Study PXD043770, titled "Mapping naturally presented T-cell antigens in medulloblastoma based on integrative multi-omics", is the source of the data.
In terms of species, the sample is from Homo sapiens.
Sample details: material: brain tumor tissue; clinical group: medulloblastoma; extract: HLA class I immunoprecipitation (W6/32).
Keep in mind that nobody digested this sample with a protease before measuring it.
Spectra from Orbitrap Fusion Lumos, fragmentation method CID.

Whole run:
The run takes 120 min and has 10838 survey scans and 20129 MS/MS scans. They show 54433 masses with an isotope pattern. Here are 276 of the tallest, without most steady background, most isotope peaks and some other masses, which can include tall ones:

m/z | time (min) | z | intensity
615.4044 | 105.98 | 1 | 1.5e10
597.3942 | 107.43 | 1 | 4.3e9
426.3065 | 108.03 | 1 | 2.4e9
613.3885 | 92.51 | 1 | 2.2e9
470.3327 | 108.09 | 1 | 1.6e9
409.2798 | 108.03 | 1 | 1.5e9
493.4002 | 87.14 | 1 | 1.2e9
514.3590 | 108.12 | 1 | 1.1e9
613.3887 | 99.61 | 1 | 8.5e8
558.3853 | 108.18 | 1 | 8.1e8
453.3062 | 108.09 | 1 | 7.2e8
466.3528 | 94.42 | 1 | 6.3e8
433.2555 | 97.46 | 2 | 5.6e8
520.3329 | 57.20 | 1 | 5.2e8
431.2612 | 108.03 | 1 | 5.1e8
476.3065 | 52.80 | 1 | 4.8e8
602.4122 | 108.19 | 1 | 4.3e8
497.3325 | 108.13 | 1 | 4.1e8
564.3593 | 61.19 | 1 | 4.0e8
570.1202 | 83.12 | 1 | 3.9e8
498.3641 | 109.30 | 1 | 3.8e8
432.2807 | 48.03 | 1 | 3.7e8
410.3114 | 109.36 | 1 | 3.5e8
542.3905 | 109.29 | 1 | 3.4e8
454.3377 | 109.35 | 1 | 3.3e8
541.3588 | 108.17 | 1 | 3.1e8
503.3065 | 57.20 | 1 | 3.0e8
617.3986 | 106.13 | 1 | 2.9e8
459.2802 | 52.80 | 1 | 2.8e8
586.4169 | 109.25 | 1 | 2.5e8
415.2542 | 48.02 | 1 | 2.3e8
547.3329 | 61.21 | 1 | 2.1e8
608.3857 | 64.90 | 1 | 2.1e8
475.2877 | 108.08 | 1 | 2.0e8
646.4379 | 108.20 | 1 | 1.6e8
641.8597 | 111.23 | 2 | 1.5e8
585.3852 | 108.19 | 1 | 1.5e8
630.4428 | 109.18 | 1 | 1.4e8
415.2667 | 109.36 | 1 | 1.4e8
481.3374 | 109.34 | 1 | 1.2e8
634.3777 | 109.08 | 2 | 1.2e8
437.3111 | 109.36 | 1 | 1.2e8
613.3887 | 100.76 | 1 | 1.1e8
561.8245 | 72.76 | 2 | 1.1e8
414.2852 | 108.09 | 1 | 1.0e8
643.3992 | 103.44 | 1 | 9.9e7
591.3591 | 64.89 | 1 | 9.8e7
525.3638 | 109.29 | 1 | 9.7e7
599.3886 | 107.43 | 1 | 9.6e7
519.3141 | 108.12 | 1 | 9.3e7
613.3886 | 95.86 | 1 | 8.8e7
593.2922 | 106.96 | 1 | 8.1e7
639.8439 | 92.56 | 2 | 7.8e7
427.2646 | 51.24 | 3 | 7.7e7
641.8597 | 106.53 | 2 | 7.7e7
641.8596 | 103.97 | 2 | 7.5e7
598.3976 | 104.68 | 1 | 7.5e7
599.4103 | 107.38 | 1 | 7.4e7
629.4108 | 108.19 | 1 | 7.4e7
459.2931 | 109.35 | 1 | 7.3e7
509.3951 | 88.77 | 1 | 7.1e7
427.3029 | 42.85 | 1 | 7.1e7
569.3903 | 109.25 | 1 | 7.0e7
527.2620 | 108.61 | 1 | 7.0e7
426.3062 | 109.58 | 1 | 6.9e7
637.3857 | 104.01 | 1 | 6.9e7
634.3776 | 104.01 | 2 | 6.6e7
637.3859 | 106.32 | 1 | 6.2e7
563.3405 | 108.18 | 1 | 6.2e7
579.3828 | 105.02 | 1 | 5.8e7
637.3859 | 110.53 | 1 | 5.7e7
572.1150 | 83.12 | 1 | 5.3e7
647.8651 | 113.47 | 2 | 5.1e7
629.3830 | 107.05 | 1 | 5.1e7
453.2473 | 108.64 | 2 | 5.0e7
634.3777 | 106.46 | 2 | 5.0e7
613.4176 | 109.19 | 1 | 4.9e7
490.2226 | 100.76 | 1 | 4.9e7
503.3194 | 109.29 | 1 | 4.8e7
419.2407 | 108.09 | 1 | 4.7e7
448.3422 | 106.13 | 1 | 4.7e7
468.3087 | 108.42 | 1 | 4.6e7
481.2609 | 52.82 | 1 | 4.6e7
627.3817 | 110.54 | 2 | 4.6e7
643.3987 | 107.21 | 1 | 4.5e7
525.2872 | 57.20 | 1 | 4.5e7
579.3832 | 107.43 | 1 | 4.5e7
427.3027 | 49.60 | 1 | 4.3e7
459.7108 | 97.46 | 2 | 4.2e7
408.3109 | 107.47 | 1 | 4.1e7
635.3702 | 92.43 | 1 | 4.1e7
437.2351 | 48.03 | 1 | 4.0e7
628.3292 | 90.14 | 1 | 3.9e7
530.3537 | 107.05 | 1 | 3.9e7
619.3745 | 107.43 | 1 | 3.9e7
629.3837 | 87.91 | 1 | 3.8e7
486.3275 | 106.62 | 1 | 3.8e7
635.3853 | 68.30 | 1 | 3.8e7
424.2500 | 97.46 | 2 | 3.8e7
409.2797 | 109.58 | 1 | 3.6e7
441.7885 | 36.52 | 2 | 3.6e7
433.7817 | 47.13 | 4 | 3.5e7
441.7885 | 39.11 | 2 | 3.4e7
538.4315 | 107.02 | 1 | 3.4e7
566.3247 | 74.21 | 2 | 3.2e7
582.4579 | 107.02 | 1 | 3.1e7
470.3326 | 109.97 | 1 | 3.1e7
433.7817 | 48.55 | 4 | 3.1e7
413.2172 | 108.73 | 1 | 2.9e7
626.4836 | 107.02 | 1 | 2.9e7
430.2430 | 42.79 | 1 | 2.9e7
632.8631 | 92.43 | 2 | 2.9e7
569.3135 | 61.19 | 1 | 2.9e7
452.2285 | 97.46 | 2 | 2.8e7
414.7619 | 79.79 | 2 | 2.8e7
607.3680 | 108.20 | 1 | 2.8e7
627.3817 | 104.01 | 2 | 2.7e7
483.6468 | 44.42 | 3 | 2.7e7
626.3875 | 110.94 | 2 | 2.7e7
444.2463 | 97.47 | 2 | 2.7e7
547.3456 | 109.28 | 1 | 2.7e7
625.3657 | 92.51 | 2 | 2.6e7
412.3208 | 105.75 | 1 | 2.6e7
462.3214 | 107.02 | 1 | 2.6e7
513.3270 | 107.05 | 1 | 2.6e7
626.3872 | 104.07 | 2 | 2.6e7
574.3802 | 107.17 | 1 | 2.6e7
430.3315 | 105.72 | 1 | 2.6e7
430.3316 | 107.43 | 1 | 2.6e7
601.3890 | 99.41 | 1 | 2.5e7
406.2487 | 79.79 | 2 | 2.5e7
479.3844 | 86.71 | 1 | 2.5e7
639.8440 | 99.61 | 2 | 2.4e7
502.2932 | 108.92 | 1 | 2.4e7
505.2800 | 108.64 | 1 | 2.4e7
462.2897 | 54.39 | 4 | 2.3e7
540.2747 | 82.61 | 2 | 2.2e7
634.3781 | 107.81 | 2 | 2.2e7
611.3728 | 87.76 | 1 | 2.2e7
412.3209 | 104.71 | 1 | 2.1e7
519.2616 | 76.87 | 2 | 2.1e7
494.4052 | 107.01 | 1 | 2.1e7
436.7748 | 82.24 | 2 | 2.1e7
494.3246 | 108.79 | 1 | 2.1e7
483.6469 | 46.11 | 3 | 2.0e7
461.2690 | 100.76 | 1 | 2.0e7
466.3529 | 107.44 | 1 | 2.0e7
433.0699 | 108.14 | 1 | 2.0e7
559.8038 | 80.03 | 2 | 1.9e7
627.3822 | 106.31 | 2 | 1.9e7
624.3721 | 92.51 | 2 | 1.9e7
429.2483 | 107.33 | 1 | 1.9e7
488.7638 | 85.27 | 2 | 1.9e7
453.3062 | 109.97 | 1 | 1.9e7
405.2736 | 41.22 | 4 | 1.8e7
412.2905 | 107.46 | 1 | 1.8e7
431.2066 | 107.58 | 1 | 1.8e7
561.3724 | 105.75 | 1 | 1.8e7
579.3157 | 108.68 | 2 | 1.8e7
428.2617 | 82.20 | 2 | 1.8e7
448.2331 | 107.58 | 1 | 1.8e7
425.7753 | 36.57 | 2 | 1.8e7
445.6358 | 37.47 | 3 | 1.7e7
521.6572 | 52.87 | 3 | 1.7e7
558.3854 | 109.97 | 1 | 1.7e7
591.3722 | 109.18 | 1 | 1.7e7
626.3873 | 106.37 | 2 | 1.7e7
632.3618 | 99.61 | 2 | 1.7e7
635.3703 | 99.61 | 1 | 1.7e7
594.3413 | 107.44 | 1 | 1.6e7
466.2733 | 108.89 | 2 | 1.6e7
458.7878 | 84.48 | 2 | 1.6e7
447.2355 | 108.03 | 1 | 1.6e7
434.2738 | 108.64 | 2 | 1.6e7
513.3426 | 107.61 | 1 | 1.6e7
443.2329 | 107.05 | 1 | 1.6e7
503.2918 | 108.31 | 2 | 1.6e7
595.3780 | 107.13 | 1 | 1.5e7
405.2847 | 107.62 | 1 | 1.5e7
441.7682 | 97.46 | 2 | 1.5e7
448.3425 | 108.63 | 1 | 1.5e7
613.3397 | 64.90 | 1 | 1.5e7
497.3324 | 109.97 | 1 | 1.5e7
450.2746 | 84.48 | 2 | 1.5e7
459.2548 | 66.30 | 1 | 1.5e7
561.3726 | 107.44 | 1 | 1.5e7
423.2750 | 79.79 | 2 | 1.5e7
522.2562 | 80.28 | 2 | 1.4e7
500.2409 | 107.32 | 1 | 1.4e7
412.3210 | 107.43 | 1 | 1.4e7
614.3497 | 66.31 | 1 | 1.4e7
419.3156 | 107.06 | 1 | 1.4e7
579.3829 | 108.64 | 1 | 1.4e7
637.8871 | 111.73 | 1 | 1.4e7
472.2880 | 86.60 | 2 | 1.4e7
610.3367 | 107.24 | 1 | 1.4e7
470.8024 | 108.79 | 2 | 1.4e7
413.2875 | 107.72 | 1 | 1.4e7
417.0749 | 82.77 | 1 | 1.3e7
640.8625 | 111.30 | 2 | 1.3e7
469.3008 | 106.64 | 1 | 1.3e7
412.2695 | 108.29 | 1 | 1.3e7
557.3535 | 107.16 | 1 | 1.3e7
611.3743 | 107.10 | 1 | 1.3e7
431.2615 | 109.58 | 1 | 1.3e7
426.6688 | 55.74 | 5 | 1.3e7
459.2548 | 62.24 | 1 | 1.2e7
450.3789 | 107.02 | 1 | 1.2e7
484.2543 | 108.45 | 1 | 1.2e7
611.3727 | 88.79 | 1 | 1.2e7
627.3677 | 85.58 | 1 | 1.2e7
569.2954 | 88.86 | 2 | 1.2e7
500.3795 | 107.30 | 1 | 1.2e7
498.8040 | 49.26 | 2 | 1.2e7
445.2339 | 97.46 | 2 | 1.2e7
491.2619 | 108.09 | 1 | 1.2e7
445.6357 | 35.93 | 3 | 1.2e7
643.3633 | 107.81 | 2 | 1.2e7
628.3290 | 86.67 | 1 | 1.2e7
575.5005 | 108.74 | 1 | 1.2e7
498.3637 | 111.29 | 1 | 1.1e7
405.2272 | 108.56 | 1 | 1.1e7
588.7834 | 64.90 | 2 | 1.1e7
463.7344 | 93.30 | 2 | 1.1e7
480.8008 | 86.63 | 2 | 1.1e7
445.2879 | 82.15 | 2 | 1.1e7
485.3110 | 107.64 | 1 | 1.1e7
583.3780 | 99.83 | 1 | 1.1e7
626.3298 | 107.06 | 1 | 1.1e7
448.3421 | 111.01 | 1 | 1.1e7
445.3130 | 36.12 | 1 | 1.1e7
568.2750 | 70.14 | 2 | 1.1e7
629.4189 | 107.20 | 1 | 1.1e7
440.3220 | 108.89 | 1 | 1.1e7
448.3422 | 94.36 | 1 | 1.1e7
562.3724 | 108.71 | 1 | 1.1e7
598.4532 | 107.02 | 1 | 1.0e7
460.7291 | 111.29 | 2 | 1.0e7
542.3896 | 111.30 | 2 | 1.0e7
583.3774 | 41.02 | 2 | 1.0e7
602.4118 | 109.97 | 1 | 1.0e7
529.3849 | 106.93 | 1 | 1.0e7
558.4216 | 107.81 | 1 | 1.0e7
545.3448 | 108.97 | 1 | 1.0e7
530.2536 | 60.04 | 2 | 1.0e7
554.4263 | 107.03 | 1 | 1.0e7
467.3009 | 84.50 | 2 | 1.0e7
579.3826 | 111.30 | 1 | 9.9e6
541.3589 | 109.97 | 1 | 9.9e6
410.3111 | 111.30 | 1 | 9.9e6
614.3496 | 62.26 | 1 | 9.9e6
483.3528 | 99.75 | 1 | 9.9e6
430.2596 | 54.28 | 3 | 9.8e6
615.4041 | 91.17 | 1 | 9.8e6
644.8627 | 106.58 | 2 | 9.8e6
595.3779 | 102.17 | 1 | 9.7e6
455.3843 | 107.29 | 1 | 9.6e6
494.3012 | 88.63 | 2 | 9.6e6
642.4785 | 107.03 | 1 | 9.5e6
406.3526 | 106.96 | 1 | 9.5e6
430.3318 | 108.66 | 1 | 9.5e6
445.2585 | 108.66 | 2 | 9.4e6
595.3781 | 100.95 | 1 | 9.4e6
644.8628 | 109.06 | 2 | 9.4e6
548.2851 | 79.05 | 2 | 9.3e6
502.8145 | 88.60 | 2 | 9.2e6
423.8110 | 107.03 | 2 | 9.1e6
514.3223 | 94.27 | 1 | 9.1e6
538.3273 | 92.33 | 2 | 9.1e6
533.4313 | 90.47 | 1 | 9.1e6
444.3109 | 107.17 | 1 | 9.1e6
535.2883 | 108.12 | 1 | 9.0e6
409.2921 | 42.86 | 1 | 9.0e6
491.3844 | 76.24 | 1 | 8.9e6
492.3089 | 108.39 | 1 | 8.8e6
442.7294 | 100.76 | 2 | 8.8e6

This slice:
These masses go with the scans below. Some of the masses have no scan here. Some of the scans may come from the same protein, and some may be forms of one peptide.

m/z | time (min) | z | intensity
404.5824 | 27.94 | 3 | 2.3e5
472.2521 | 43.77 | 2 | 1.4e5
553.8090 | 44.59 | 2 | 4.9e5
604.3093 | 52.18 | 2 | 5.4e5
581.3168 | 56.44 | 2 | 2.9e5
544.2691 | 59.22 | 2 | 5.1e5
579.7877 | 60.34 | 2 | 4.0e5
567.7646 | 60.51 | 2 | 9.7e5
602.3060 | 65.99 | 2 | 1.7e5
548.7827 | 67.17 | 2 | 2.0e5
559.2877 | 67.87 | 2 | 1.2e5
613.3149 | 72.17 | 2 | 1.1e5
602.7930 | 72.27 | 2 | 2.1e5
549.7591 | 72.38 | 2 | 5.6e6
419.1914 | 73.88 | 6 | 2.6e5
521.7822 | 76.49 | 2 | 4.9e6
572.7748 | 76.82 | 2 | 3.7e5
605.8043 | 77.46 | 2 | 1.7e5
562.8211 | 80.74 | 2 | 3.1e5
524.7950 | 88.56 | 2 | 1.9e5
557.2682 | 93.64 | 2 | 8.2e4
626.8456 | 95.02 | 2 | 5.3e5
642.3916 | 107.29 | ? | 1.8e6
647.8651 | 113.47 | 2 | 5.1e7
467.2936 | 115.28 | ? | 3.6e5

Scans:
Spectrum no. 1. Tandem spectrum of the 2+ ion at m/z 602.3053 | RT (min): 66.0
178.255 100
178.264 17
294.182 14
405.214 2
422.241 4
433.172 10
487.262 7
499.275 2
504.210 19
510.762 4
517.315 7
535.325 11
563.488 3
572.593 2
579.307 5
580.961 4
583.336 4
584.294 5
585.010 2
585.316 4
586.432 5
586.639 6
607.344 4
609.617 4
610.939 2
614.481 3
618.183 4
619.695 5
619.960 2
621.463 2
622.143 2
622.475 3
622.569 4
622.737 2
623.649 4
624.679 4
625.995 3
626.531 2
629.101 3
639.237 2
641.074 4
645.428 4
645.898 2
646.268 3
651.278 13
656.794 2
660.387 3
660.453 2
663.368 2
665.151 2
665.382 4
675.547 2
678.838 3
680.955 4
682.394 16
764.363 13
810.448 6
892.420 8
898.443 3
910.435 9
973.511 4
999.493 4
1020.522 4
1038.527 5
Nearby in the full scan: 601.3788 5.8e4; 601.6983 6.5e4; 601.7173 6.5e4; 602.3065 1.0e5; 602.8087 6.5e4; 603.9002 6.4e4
Plausible peptides: {"ETYGAFLQKF": 0.99}
Source protein: Exocyst complex component 7 (EXOC7, Q9UPT5)
Assigned peaks:
294.18 y2
405.21 y3-NH3
422.24 y3
433.17 b4-H2O
487.26 y8 2+
504.21 b5-H2O
510.76 b9-H2O 2+
517.32 y4-H2O
535.33 y4
651.28 b6-H2O
682.39 y5
764.36 b7-H2O
810.45 y7
892.42 b8-H2O
910.44 b8
973.51 y8
1020.52 b9-H2O
1038.53 b9

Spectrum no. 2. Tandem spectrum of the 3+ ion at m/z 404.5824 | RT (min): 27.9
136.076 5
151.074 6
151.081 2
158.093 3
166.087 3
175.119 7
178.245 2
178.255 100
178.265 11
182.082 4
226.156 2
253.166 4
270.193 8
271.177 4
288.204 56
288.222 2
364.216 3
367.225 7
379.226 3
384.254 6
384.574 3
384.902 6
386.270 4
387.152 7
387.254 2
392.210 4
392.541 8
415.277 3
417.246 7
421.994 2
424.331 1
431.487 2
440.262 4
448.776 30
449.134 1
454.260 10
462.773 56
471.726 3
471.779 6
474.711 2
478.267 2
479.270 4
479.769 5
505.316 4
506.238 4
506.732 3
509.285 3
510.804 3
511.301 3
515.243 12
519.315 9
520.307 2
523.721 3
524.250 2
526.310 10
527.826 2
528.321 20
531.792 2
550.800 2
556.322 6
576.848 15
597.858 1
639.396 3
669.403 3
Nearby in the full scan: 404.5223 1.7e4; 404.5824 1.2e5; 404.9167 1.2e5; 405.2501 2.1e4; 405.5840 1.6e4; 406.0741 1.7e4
Plausible peptides: {"RLQQLRELR": 0.99}
Source protein: NADH dehydrogenase [ubiquinone] 1 beta subcomplex subunit 6 (NDUFB6, O95139)
Assigned peaks:
158.09 y1-NH3
175.12 y1
253.17 b2-NH3
270.19 b2
271.18 y2-NH3
288.20 y2
417.25 y3
454.26 b7-NH3 2+
462.77 b7 2+
471.78 y7 2+
509.29 b4-NH3
510.80 b8-NH3 2+
511.30 b8-NH3 2+ 13C
519.32 b8 2+
526.31 b4
528.32 y8 2+
556.32 y4-NH3
639.40 b5
669.40 y5-NH3

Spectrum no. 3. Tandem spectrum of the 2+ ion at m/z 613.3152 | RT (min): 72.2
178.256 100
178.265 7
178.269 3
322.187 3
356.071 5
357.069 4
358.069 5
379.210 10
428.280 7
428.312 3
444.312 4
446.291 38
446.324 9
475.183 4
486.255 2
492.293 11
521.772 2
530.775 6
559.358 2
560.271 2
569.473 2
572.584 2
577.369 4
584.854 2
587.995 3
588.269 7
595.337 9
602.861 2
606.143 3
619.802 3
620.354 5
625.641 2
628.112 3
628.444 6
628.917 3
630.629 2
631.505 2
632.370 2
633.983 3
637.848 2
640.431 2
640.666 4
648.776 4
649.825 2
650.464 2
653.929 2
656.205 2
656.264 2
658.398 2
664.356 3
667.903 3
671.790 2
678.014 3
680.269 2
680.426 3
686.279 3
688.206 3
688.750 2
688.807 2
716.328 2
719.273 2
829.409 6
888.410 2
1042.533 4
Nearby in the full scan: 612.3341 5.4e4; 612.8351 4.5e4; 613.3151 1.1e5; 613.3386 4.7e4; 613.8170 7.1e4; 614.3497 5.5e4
Plausible peptides: {"ETFDLQLGRF": 0.99}
Source protein: Caprin-2 (CAPRIN2, Q6IMN6)
Assigned peaks:
322.19 y2
379.21 y3
475.18 b4-H2O
492.29 y4
521.77 b9-H2O 2+
530.78 b9 2+
588.27 b5-H2O
620.35 y5
716.33 b6-H2O
829.41 b7-H2O
1042.53 b9-H2O

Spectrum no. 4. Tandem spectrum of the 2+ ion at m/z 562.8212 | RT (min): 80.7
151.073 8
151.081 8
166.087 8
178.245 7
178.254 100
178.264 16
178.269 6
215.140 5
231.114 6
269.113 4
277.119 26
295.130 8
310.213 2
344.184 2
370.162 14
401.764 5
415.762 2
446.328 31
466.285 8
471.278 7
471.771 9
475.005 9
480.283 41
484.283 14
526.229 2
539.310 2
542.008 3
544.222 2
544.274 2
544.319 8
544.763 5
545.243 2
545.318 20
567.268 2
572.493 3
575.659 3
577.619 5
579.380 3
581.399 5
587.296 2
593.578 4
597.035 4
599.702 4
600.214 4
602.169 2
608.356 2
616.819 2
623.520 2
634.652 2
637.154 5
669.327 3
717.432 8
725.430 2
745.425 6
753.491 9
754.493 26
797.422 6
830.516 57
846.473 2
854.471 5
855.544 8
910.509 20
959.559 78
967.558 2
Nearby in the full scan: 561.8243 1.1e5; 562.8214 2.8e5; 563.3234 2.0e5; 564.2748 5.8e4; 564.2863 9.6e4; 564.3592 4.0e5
Plausible peptides: {"LTIKNFLEF": 0.99}
Source protein: Calcium uptake protein 1, mitochondrial (MICU1, Q9BPX6)
Assigned peaks:
166.09 y1
215.14 b2
277.12 y2-H2O
295.13 y2
310.21 b3-H2O
415.76 b7 2+
471.28 b8-H2O 2+
471.77 b8-NH3 2+
480.28 b8 2+
669.33 y5
717.43 b6
797.42 y6
830.52 b7
910.51 y7
959.56 b8

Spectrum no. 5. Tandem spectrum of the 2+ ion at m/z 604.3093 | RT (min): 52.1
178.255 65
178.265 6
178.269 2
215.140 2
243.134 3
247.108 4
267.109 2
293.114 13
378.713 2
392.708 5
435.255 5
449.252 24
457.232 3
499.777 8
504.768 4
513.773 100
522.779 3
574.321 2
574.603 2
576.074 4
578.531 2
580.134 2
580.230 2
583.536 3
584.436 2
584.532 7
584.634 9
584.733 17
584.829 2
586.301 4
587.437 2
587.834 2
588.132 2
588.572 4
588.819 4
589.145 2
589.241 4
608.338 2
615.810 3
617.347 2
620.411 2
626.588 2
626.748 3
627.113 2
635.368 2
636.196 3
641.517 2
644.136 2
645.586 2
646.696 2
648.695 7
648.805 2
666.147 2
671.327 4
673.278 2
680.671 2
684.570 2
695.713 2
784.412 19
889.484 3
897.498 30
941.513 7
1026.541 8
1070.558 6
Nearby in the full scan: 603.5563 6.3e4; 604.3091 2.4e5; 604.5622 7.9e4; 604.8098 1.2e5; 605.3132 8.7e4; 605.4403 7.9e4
Plausible peptides: {"HERTFLLEY": 0.99}
Source protein: Sorting nexin-6 (SNX6, Q9UNH7) (or a close relative)
Assigned peaks:
215.14 int. LE-CO
243.13 int. LE
267.11 b2
293.11 y2-H2O
392.71 b6 2+
449.25 b7 2+
504.77 b8-H2O 2+
513.77 b8 2+
671.33 b5
784.41 b6
897.50 b7
941.51 y7
1026.54 b8
1070.56 y8

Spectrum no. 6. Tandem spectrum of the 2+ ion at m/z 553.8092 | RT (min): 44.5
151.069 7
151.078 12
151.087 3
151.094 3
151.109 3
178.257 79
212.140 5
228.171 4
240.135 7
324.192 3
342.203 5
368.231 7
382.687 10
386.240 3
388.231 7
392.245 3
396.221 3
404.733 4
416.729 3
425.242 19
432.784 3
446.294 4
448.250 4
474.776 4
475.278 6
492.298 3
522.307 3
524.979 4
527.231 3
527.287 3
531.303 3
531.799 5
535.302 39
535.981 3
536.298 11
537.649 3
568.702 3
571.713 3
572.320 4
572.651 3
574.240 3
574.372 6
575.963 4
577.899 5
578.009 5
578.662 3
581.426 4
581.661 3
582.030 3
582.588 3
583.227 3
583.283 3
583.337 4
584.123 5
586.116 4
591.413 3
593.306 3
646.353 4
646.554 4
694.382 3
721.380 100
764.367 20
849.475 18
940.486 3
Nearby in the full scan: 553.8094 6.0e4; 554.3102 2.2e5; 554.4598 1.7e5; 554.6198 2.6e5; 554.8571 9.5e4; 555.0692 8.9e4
Plausible peptides: {"GTVKWFNVR": 0.99}
Source protein: Y-box-binding protein 1 (YBX1, P67809) (or a close relative)
Assigned peaks:
228.17 int. VK
240.14 b3-H2O
368.23 b4-H2O
386.24 b4
388.23 y3
416.73 y6-NH3 2+
425.24 y6 2+
474.78 y7 2+
535.30 y4
572.32 b5
721.38 y5
849.48 y6

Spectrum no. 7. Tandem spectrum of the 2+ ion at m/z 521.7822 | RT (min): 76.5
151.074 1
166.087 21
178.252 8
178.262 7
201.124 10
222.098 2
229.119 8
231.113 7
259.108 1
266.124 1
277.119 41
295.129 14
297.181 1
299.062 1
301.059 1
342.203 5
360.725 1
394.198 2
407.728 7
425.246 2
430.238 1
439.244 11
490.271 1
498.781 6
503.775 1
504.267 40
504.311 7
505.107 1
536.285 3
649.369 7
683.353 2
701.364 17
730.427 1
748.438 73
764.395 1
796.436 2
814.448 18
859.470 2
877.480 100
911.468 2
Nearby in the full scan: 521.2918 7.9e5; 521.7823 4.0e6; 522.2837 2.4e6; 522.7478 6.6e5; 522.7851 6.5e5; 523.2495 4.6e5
Plausible peptides: {"DLIGHIVEF": 0.99}
Source protein: Pumilio homolog 2 (PUM2, Q8TB72)
Assigned peaks:
166.09 y1
201.12 a2
229.12 b2
277.12 y2-H2O
295.13 y2
342.20 b3
394.20 y3
407.73 y7 2+
430.24 b8-H2O 2+
439.24 b8 2+
536.29 b5
649.37 b6
683.35 y6-H2O
701.36 y6
730.43 b7-H2O
748.44 b7
796.44 y7-H2O
814.45 y7
859.47 b8-H2O
877.48 b8

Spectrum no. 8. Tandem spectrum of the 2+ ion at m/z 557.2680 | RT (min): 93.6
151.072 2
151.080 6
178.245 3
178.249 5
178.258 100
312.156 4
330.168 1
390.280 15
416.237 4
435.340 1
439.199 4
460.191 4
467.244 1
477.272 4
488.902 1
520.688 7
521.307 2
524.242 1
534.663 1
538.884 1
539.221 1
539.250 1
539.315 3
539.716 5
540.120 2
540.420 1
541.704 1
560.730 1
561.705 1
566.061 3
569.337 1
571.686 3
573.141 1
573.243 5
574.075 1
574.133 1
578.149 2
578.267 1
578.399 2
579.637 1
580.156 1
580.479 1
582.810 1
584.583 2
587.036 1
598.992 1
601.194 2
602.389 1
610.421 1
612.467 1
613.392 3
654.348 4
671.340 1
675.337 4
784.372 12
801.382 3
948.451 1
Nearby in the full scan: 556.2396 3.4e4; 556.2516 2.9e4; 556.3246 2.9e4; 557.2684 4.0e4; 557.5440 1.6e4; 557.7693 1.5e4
Plausible peptides: {"DTIPNIM[Oxidation]FF": 0.90}
Source protein: Acetylcholine receptor subunit alpha (CHRNA1, P02708)
Assigned peaks:
312.16 b3-H2O
330.17 b3
460.19 y3
524.24 b5-NH3
654.35 b6
784.37 y6
801.38 b7
948.45 b8

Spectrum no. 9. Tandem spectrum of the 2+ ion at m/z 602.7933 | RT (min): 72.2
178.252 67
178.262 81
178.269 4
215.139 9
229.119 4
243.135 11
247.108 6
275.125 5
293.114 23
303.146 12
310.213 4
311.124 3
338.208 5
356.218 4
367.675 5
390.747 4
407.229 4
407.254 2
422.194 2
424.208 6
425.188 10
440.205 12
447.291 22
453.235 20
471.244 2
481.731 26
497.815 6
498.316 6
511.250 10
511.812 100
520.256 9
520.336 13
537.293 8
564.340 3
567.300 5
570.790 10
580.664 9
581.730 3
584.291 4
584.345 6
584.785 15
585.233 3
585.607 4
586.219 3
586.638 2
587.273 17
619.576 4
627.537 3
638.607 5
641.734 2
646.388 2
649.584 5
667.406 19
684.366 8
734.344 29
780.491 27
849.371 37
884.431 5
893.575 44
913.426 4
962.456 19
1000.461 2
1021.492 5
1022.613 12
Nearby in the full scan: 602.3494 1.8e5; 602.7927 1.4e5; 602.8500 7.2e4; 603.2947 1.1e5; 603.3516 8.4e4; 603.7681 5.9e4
Plausible peptides: {"EIIDFFHHF": 0.99}
Source protein: Autophagy-related protein 9B (ATG9B, Q674R7)
Assigned peaks:
215.14 a2
243.14 b2
303.15 y2
338.21 b3-H2O
356.22 b3
367.68 y5 2+
422.19 y3-H2O
425.19 y6 2+
440.21 y3
453.24 b4-H2O
471.24 b4
481.73 y7 2+
511.25 b8-H2O 2+
520.26 b8 2+
587.27 y4
734.34 y5
849.37 y6
884.43 b7-H2O
962.46 y7
1021.49 b8-H2O
Probable second peptide in the scan: RHLLFLLEY, charge 2, m/z 602.35; its peaks: y2 311.12, b3 407.25, y3 424.21, b4 520.34, y4 537.29, b5 667.41, y5 684.37, b6 780.49, b7 893.58, b8 1022.61

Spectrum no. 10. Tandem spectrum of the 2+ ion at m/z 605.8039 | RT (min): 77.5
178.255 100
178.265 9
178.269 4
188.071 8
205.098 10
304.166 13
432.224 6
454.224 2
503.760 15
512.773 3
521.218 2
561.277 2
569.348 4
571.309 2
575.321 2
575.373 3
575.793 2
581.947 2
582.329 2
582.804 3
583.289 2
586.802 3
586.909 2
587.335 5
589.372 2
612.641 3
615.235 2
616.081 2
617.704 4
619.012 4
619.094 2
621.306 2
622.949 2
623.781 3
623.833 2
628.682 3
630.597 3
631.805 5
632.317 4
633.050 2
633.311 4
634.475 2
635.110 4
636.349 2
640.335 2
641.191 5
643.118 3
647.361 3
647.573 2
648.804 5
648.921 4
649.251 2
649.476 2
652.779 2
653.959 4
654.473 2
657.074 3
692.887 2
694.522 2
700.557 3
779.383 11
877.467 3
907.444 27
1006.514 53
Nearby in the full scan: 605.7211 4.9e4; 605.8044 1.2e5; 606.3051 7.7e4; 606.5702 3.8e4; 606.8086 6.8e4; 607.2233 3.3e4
Plausible peptides: {"DAFARAFQVW": 0.99}
Source protein: 72 kDa type IV collagenase (MMP2, P08253)
Assigned peaks:
205.10 y1
304.17 y2
432.22 y3
454.22 b8 2+
503.76 b9 2+
512.77 y8 2+
561.28 b5
632.32 b6
633.31 y5-NH3
779.38 b7
877.47 y7
907.44 b8
1006.51 b9

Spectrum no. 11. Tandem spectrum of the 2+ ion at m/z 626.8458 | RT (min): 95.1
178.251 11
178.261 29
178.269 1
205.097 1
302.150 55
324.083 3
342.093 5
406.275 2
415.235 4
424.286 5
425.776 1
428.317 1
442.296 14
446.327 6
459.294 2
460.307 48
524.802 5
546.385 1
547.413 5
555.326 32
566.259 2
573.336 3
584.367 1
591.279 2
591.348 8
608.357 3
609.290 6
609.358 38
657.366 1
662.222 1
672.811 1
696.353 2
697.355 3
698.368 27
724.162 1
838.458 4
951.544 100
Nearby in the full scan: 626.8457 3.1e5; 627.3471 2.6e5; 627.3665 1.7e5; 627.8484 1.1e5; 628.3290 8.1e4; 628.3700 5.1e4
Plausible peptides: {"DVRALPWLPW": 0.90}
Source protein: Cathepsin O (CTSO, P43234)
Assigned peaks:
205.10 y1
302.15 y2
415.24 y3
524.80 b9 2+
555.33 b5
698.37 y5
838.46 b7
951.54 b8

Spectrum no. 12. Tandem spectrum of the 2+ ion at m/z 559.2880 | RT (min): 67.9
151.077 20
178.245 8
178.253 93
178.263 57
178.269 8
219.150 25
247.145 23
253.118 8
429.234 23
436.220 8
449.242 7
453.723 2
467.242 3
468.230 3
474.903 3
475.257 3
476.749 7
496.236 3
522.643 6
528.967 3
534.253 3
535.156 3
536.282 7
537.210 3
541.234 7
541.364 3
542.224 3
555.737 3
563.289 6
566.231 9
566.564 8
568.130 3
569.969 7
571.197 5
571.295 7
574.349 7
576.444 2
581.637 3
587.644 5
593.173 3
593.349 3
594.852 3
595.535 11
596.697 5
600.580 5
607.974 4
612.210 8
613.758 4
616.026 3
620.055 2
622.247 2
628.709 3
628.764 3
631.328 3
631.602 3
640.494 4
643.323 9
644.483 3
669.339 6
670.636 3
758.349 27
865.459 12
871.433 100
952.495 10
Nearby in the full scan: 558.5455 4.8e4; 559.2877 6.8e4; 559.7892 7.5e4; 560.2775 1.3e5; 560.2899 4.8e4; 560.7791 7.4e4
Plausible peptides: {"FVIDGHPVSF": 0.99}
Source protein: Laminin subunit alpha-4 (LAMA4, Q16363)
Assigned peaks:
219.15 a2
247.15 b2
253.12 y2
436.22 y8 2+
449.24 y4
475.26 b4
476.75 b9 2+
643.32 y6
669.34 b6
758.35 y7
865.46 b8
871.43 y8
952.50 b9

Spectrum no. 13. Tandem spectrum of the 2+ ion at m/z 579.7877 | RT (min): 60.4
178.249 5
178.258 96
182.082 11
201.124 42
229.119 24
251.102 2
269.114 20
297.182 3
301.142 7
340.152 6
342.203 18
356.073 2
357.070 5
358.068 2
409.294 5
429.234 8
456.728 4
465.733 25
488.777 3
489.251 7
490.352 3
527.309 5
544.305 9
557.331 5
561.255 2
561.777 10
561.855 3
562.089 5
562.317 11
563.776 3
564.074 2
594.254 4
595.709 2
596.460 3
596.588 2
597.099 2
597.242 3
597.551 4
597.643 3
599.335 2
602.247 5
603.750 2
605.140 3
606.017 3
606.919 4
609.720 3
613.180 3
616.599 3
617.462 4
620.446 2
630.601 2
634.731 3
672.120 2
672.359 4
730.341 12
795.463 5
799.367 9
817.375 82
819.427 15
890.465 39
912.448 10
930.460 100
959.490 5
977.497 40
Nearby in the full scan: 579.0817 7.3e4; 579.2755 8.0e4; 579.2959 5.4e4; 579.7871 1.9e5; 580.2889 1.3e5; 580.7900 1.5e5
Plausible peptides: {"DIISKDFASY": 0.99}
Source protein: Protein unc-13 homolog A (UNC13A, Q9UPW8)
Assigned peaks:
182.08 y1
201.12 a2
229.12 b2
251.10 y2-H2O
269.11 y2
340.15 y3
342.20 b3
429.23 b4
456.73 y8-H2O 2+
465.73 y8 2+
489.25 b9 2+
557.33 b5
602.25 y5
672.36 b6
730.34 y6
799.37 y7-H2O
817.38 y7
819.43 b7
890.47 b8
912.45 y8-H2O
930.46 y8
959.49 b9-H2O
977.50 b9

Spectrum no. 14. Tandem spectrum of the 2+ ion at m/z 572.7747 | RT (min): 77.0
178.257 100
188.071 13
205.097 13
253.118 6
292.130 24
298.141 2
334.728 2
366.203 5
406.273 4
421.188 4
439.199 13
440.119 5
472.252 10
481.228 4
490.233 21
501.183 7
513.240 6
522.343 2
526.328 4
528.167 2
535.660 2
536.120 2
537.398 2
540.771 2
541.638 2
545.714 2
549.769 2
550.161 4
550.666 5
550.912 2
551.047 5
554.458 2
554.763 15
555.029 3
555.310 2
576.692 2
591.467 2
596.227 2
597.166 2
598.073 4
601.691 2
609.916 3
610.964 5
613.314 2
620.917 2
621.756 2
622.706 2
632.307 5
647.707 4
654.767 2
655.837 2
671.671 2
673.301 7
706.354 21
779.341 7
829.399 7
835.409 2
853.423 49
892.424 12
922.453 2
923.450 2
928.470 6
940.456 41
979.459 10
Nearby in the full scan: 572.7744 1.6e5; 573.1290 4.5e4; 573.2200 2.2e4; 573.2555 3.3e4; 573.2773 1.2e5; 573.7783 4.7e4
Plausible peptides: {"DTVRSFFSW": 0.99}
Source protein: Putative testis-specific Y-encoded-like protein 3 (TSPY26P, Q9H489)
Assigned peaks:
205.10 y1
292.13 y2
298.14 b3-H2O
421.19 y3-H2O
439.20 y3
472.25 b4
673.30 y5
706.35 b6
829.40 y6
835.41 b7-H2O
853.42 b7
922.45 b8-H2O
923.45 b8-H2O 13C
928.47 y7
940.46 b8

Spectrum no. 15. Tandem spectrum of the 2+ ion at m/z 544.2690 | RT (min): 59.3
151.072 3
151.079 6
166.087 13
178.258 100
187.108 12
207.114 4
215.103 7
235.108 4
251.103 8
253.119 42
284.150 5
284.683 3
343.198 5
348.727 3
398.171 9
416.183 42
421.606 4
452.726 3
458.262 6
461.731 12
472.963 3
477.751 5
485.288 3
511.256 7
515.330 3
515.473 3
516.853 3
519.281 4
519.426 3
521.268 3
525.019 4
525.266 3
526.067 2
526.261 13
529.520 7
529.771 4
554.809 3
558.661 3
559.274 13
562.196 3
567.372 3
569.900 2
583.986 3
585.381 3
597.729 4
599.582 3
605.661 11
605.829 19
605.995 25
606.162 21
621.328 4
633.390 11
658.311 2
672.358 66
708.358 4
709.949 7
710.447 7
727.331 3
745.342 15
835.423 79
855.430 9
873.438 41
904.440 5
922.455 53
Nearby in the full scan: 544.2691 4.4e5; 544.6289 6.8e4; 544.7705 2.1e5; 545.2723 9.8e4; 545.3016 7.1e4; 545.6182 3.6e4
Plausible peptides: {"DVKSEIYSF": 0.99}
Source protein: Mixed lineage kinase domain-like protein (MLKL, Q8NB16)
Assigned peaks:
166.09 y1
187.11 a2
215.10 b2
235.11 y2-H2O
251.10 int. YS
253.12 y2
343.20 b3
398.17 y3-H2O
416.18 y3
452.73 b8-H2O 2+
458.26 int. KSEI
461.73 b8 2+
477.75 y8-H2O 2+
511.26 y4-H2O
559.27 b5
658.31 y5
672.36 b6
727.33 y6-H2O
745.34 y6
835.42 b7
855.43 y7-H2O
873.44 y7
904.44 b8-H2O
922.46 b8

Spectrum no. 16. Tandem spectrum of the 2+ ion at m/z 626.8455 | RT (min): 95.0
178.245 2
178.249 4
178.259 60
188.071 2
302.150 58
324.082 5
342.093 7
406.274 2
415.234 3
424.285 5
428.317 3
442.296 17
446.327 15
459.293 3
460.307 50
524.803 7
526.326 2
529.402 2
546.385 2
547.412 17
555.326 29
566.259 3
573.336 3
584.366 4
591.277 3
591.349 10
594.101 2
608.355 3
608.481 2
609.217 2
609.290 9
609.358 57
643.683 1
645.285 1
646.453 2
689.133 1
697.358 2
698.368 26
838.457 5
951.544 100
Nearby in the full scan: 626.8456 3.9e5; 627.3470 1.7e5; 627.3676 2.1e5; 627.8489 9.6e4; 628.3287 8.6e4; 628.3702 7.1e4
The same precursor as scan 11 and at about the same time. Recurring here: scan 11's b5, b7, b8, b9 2+, y2, y3 and y5.
Plausible peptides: {"DVRALPWLPW": 0.90}
Source protein: Cathepsin O (CTSO, P43234)
Assigned peaks:
302.15 y2
415.23 y3
524.80 b9 2+
555.33 b5
698.37 y5
838.46 b7
951.54 b8

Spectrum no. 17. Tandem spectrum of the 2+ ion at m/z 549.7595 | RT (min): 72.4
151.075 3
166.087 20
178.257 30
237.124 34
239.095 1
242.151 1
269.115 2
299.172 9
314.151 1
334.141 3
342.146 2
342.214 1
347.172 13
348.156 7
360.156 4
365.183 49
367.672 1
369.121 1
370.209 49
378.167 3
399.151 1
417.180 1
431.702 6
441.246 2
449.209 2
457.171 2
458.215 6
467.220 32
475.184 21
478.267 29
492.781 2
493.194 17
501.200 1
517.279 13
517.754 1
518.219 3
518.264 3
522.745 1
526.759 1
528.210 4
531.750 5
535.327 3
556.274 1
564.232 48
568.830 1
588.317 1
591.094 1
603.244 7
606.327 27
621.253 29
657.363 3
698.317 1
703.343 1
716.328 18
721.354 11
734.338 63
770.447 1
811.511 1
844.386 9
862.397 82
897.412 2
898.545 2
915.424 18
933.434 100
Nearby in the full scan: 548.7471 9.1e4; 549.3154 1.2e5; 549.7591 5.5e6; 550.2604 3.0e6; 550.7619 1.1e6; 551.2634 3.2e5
Plausible peptides: {"ETFDAGLQAF": 0.99}
Source protein: Spectrin alpha chain, non-erythrocytic 1 (SPTAN1, Q13813)
Assigned peaks:
166.09 y1
237.12 y2
242.15 int. LQ
299.17 int. GLQ
334.14 int. FDA
347.17 y3-H2O
348.16 y3-NH3
360.16 b3-H2O
365.18 y3
370.21 int. AGLQ
378.17 b3
475.18 b4-H2O
478.27 y4
493.19 b4
518.26 y5-NH3
564.23 b5
603.24 b6-H2O
606.33 y6
621.25 b6
703.34 y7-H2O
716.33 b7-H2O
721.35 y7
734.34 b7
844.39 b8-H2O
862.40 b8
915.42 b9-H2O
933.43 b9

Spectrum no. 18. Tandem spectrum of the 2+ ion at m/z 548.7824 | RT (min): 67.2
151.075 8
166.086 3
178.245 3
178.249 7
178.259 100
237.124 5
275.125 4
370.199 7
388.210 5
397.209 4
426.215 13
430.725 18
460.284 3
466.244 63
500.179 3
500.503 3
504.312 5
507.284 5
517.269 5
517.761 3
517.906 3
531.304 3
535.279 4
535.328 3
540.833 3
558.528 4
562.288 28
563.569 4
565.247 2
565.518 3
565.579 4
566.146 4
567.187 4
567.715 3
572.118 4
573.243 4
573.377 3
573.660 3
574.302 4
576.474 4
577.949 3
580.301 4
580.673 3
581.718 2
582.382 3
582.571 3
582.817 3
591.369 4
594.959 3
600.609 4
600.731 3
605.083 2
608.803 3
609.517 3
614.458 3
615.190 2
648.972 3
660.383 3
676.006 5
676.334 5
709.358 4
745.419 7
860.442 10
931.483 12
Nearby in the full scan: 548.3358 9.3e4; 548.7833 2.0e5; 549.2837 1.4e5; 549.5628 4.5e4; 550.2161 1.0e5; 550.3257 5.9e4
Plausible peptides: {"HHLFPLDAF": 0.99}
Source protein: General transcription factor IIH subunit 2-like protein (GTF2H2C, Q6P1K8) (or a close relative)
Assigned peaks:
166.09 y1
237.12 y2
275.13 b2
370.20 b3-H2O
388.21 b3
397.21 int. PLDA
430.73 b7 2+
466.24 b8 2+
507.28 a4
517.27 b4-H2O
535.28 b4
562.29 y5
709.36 y6
745.42 b6
860.44 b7
931.48 b8

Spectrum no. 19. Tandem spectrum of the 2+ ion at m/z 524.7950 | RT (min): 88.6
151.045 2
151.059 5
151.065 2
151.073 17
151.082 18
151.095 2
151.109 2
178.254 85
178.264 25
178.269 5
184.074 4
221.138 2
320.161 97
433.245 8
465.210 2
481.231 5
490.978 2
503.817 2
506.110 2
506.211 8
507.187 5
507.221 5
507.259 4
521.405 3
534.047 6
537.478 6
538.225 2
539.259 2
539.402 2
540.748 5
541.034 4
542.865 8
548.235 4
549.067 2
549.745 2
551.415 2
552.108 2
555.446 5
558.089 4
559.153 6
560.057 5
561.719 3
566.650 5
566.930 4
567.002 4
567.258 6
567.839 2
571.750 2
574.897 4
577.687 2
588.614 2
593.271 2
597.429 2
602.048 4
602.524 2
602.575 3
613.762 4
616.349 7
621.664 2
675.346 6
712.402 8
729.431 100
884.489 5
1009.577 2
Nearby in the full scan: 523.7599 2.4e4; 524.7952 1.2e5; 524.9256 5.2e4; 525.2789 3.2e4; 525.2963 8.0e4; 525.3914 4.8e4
Plausible peptides: {"FIIQNIPGF": 0.90}
Source protein: Putative testis-specific Y-encoded-like protein 3 (TSPY26P, Q9H489) (or a close relative)
Assigned peaks:
320.16 y3
433.25 y4
616.35 b5
675.35 y6
712.40 b6-NH3
729.43 b6
884.49 y8-NH3

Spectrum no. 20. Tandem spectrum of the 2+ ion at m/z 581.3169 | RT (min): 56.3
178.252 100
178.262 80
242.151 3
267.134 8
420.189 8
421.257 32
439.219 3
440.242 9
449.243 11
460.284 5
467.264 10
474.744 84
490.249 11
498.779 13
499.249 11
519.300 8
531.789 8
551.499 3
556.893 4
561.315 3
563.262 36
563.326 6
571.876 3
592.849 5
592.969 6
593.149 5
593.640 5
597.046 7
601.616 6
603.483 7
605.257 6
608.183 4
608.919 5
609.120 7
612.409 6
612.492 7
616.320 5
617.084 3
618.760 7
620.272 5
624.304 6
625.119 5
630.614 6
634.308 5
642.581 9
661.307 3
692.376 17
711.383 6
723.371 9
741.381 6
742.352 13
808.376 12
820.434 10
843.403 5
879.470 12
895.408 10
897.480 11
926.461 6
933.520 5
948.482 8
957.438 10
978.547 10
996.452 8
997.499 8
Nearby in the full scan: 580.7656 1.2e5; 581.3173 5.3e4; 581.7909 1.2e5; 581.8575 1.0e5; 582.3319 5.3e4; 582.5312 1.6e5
Plausible peptides: {"EVIQDGVRVF": 0.99}
Source protein: Iron-sulfur cluster assembly 1 homolog, mitochondrial (ISCA1, Q9BUE6)
Assigned peaks:
421.26 y3
440.24 b8-H2O 2+
449.24 b8 2+
467.26 y8 2+
498.78 b9 2+
624.30 b6-H2O
692.38 y6
723.37 b7-H2O
741.38 b7
820.43 y7
879.47 b8-H2O
897.48 b8
933.52 y8
978.55 b9-H2O
Probable second peptide in the scan: GRFGQDFSTF, charge 2, m/z 581.27; its peaks: y2 267.13, b6 661.31, b7 808.38, b8 895.41, b9 996.45

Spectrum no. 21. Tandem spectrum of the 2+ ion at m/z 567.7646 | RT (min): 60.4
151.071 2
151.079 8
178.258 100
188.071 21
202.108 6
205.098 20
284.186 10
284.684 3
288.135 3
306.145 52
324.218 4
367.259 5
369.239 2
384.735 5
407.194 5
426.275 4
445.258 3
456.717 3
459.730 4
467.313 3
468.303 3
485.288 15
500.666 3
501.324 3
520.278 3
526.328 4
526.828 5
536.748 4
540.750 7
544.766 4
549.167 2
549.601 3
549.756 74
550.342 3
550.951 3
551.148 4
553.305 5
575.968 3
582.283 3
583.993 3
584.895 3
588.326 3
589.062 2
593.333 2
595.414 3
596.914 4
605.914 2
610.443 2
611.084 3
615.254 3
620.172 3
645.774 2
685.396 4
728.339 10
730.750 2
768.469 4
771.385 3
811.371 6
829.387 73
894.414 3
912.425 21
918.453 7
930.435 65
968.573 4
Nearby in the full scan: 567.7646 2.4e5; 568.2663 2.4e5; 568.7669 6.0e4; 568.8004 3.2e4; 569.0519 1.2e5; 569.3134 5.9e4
Plausible peptides: {"DTFNHLTTW": 0.99}
Source protein: Ras-related protein Rab-2A (RAB2A, P61019)
Assigned peaks:
205.10 y1
288.14 y2-H2O
306.15 y2
407.19 y3
456.72 b8-H2O 2+
459.73 y7 2+
520.28 y4
615.25 b5
728.34 b6
771.39 y6
811.37 b7-H2O
829.39 b7
912.43 b8-H2O
918.45 y7
930.44 b8

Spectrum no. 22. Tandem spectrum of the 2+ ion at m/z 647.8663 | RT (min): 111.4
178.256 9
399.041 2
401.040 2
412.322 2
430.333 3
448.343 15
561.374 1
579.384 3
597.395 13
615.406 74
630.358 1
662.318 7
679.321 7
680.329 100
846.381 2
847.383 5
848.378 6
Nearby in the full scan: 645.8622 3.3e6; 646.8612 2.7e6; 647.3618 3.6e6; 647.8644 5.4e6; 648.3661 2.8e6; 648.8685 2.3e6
Plausible peptides: unknown

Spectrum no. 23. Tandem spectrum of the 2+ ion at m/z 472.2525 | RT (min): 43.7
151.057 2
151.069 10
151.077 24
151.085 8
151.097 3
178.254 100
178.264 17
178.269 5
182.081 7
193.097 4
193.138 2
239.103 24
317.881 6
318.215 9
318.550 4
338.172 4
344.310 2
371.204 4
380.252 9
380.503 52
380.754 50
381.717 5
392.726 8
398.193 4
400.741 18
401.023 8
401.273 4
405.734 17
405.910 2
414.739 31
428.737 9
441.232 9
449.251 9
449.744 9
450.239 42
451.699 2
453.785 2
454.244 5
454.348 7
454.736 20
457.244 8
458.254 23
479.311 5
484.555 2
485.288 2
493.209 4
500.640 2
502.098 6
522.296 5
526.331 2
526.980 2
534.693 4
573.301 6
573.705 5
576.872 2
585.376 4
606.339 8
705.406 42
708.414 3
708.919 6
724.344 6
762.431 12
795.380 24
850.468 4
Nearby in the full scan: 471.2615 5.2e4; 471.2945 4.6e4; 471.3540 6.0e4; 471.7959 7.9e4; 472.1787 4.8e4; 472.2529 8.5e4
Plausible peptides: {"NHAVLAVGY": 0.90}
Source protein: Cathepsin K (CTSK, P43235) (or a close relative)
Assigned peaks:
182.08 y1
239.10 y2
338.17 y3
381.72 b8 2+
522.30 y5
606.34 b6
705.41 b7
762.43 b8

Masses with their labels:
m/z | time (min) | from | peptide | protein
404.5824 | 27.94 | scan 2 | RLQQLRELR | NDUFB6
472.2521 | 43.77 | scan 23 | NHAVLAVGY | CTSK (or a close relative)
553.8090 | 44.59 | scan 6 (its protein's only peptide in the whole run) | GTVKWFNVR | YBX1 (or a close relative) (rests on one peptide)
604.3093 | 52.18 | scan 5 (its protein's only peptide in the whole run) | HERTFLLEY | SNX6 (or a close relative) (rests on one peptide)
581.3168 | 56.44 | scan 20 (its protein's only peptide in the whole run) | EVIQDGVRVF | ISCA1 (rests on one peptide)
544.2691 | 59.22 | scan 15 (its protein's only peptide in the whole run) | DVKSEIYSF | MLKL (rests on one peptide)
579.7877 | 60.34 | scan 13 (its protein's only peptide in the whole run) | DIISKDFASY | UNC13A (rests on one peptide)
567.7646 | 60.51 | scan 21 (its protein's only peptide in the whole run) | DTFNHLTTW | RAB2A (rests on one peptide)
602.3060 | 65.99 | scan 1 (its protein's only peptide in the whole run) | ETYGAFLQKF | EXOC7 (rests on one peptide)
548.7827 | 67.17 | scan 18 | HHLFPLDAF | GTF2H2C (or a close relative)
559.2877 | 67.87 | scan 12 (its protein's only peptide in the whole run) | FVIDGHPVSF | LAMA4 (rests on one peptide)
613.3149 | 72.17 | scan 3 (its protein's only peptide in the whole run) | ETFDLQLGRF | CAPRIN2 (rests on one peptide)
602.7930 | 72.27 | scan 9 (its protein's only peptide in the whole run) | EIIDFFHHF | ATG9B (rests on one peptide)
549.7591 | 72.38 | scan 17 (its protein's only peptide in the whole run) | ETFDAGLQAF | SPTAN1 (rests on one peptide)
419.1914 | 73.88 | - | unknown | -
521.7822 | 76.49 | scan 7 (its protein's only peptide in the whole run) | DLIGHIVEF | PUM2 (rests on one peptide)
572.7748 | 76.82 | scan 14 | DTVRSFFSW | TSPY26P
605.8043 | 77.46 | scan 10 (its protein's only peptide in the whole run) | DAFARAFQVW | MMP2 (rests on one peptide)
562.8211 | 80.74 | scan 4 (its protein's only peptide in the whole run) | LTIKNFLEF | MICU1 (rests on one peptide)
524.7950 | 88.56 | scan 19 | FIIQNIPGF | TSPY26P (or a close relative)
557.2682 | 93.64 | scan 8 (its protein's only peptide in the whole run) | DTIPNIM[Oxidation]FF | CHRNA1 (rests on one peptide)
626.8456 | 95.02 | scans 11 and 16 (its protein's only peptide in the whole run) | DVRALPWLPW | CTSO (rests on one peptide)
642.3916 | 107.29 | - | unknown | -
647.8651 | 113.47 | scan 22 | unknown | -
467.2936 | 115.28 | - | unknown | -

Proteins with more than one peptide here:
- Scans 14 and 19: 2 peptides of Putative testis-specific Y-encoded-like protein 3 (TSPY26P, Q9H489). These scans cover residues 187-195 and 289-297 of its 355 residues. 1 of the peptides could also come from a close relative.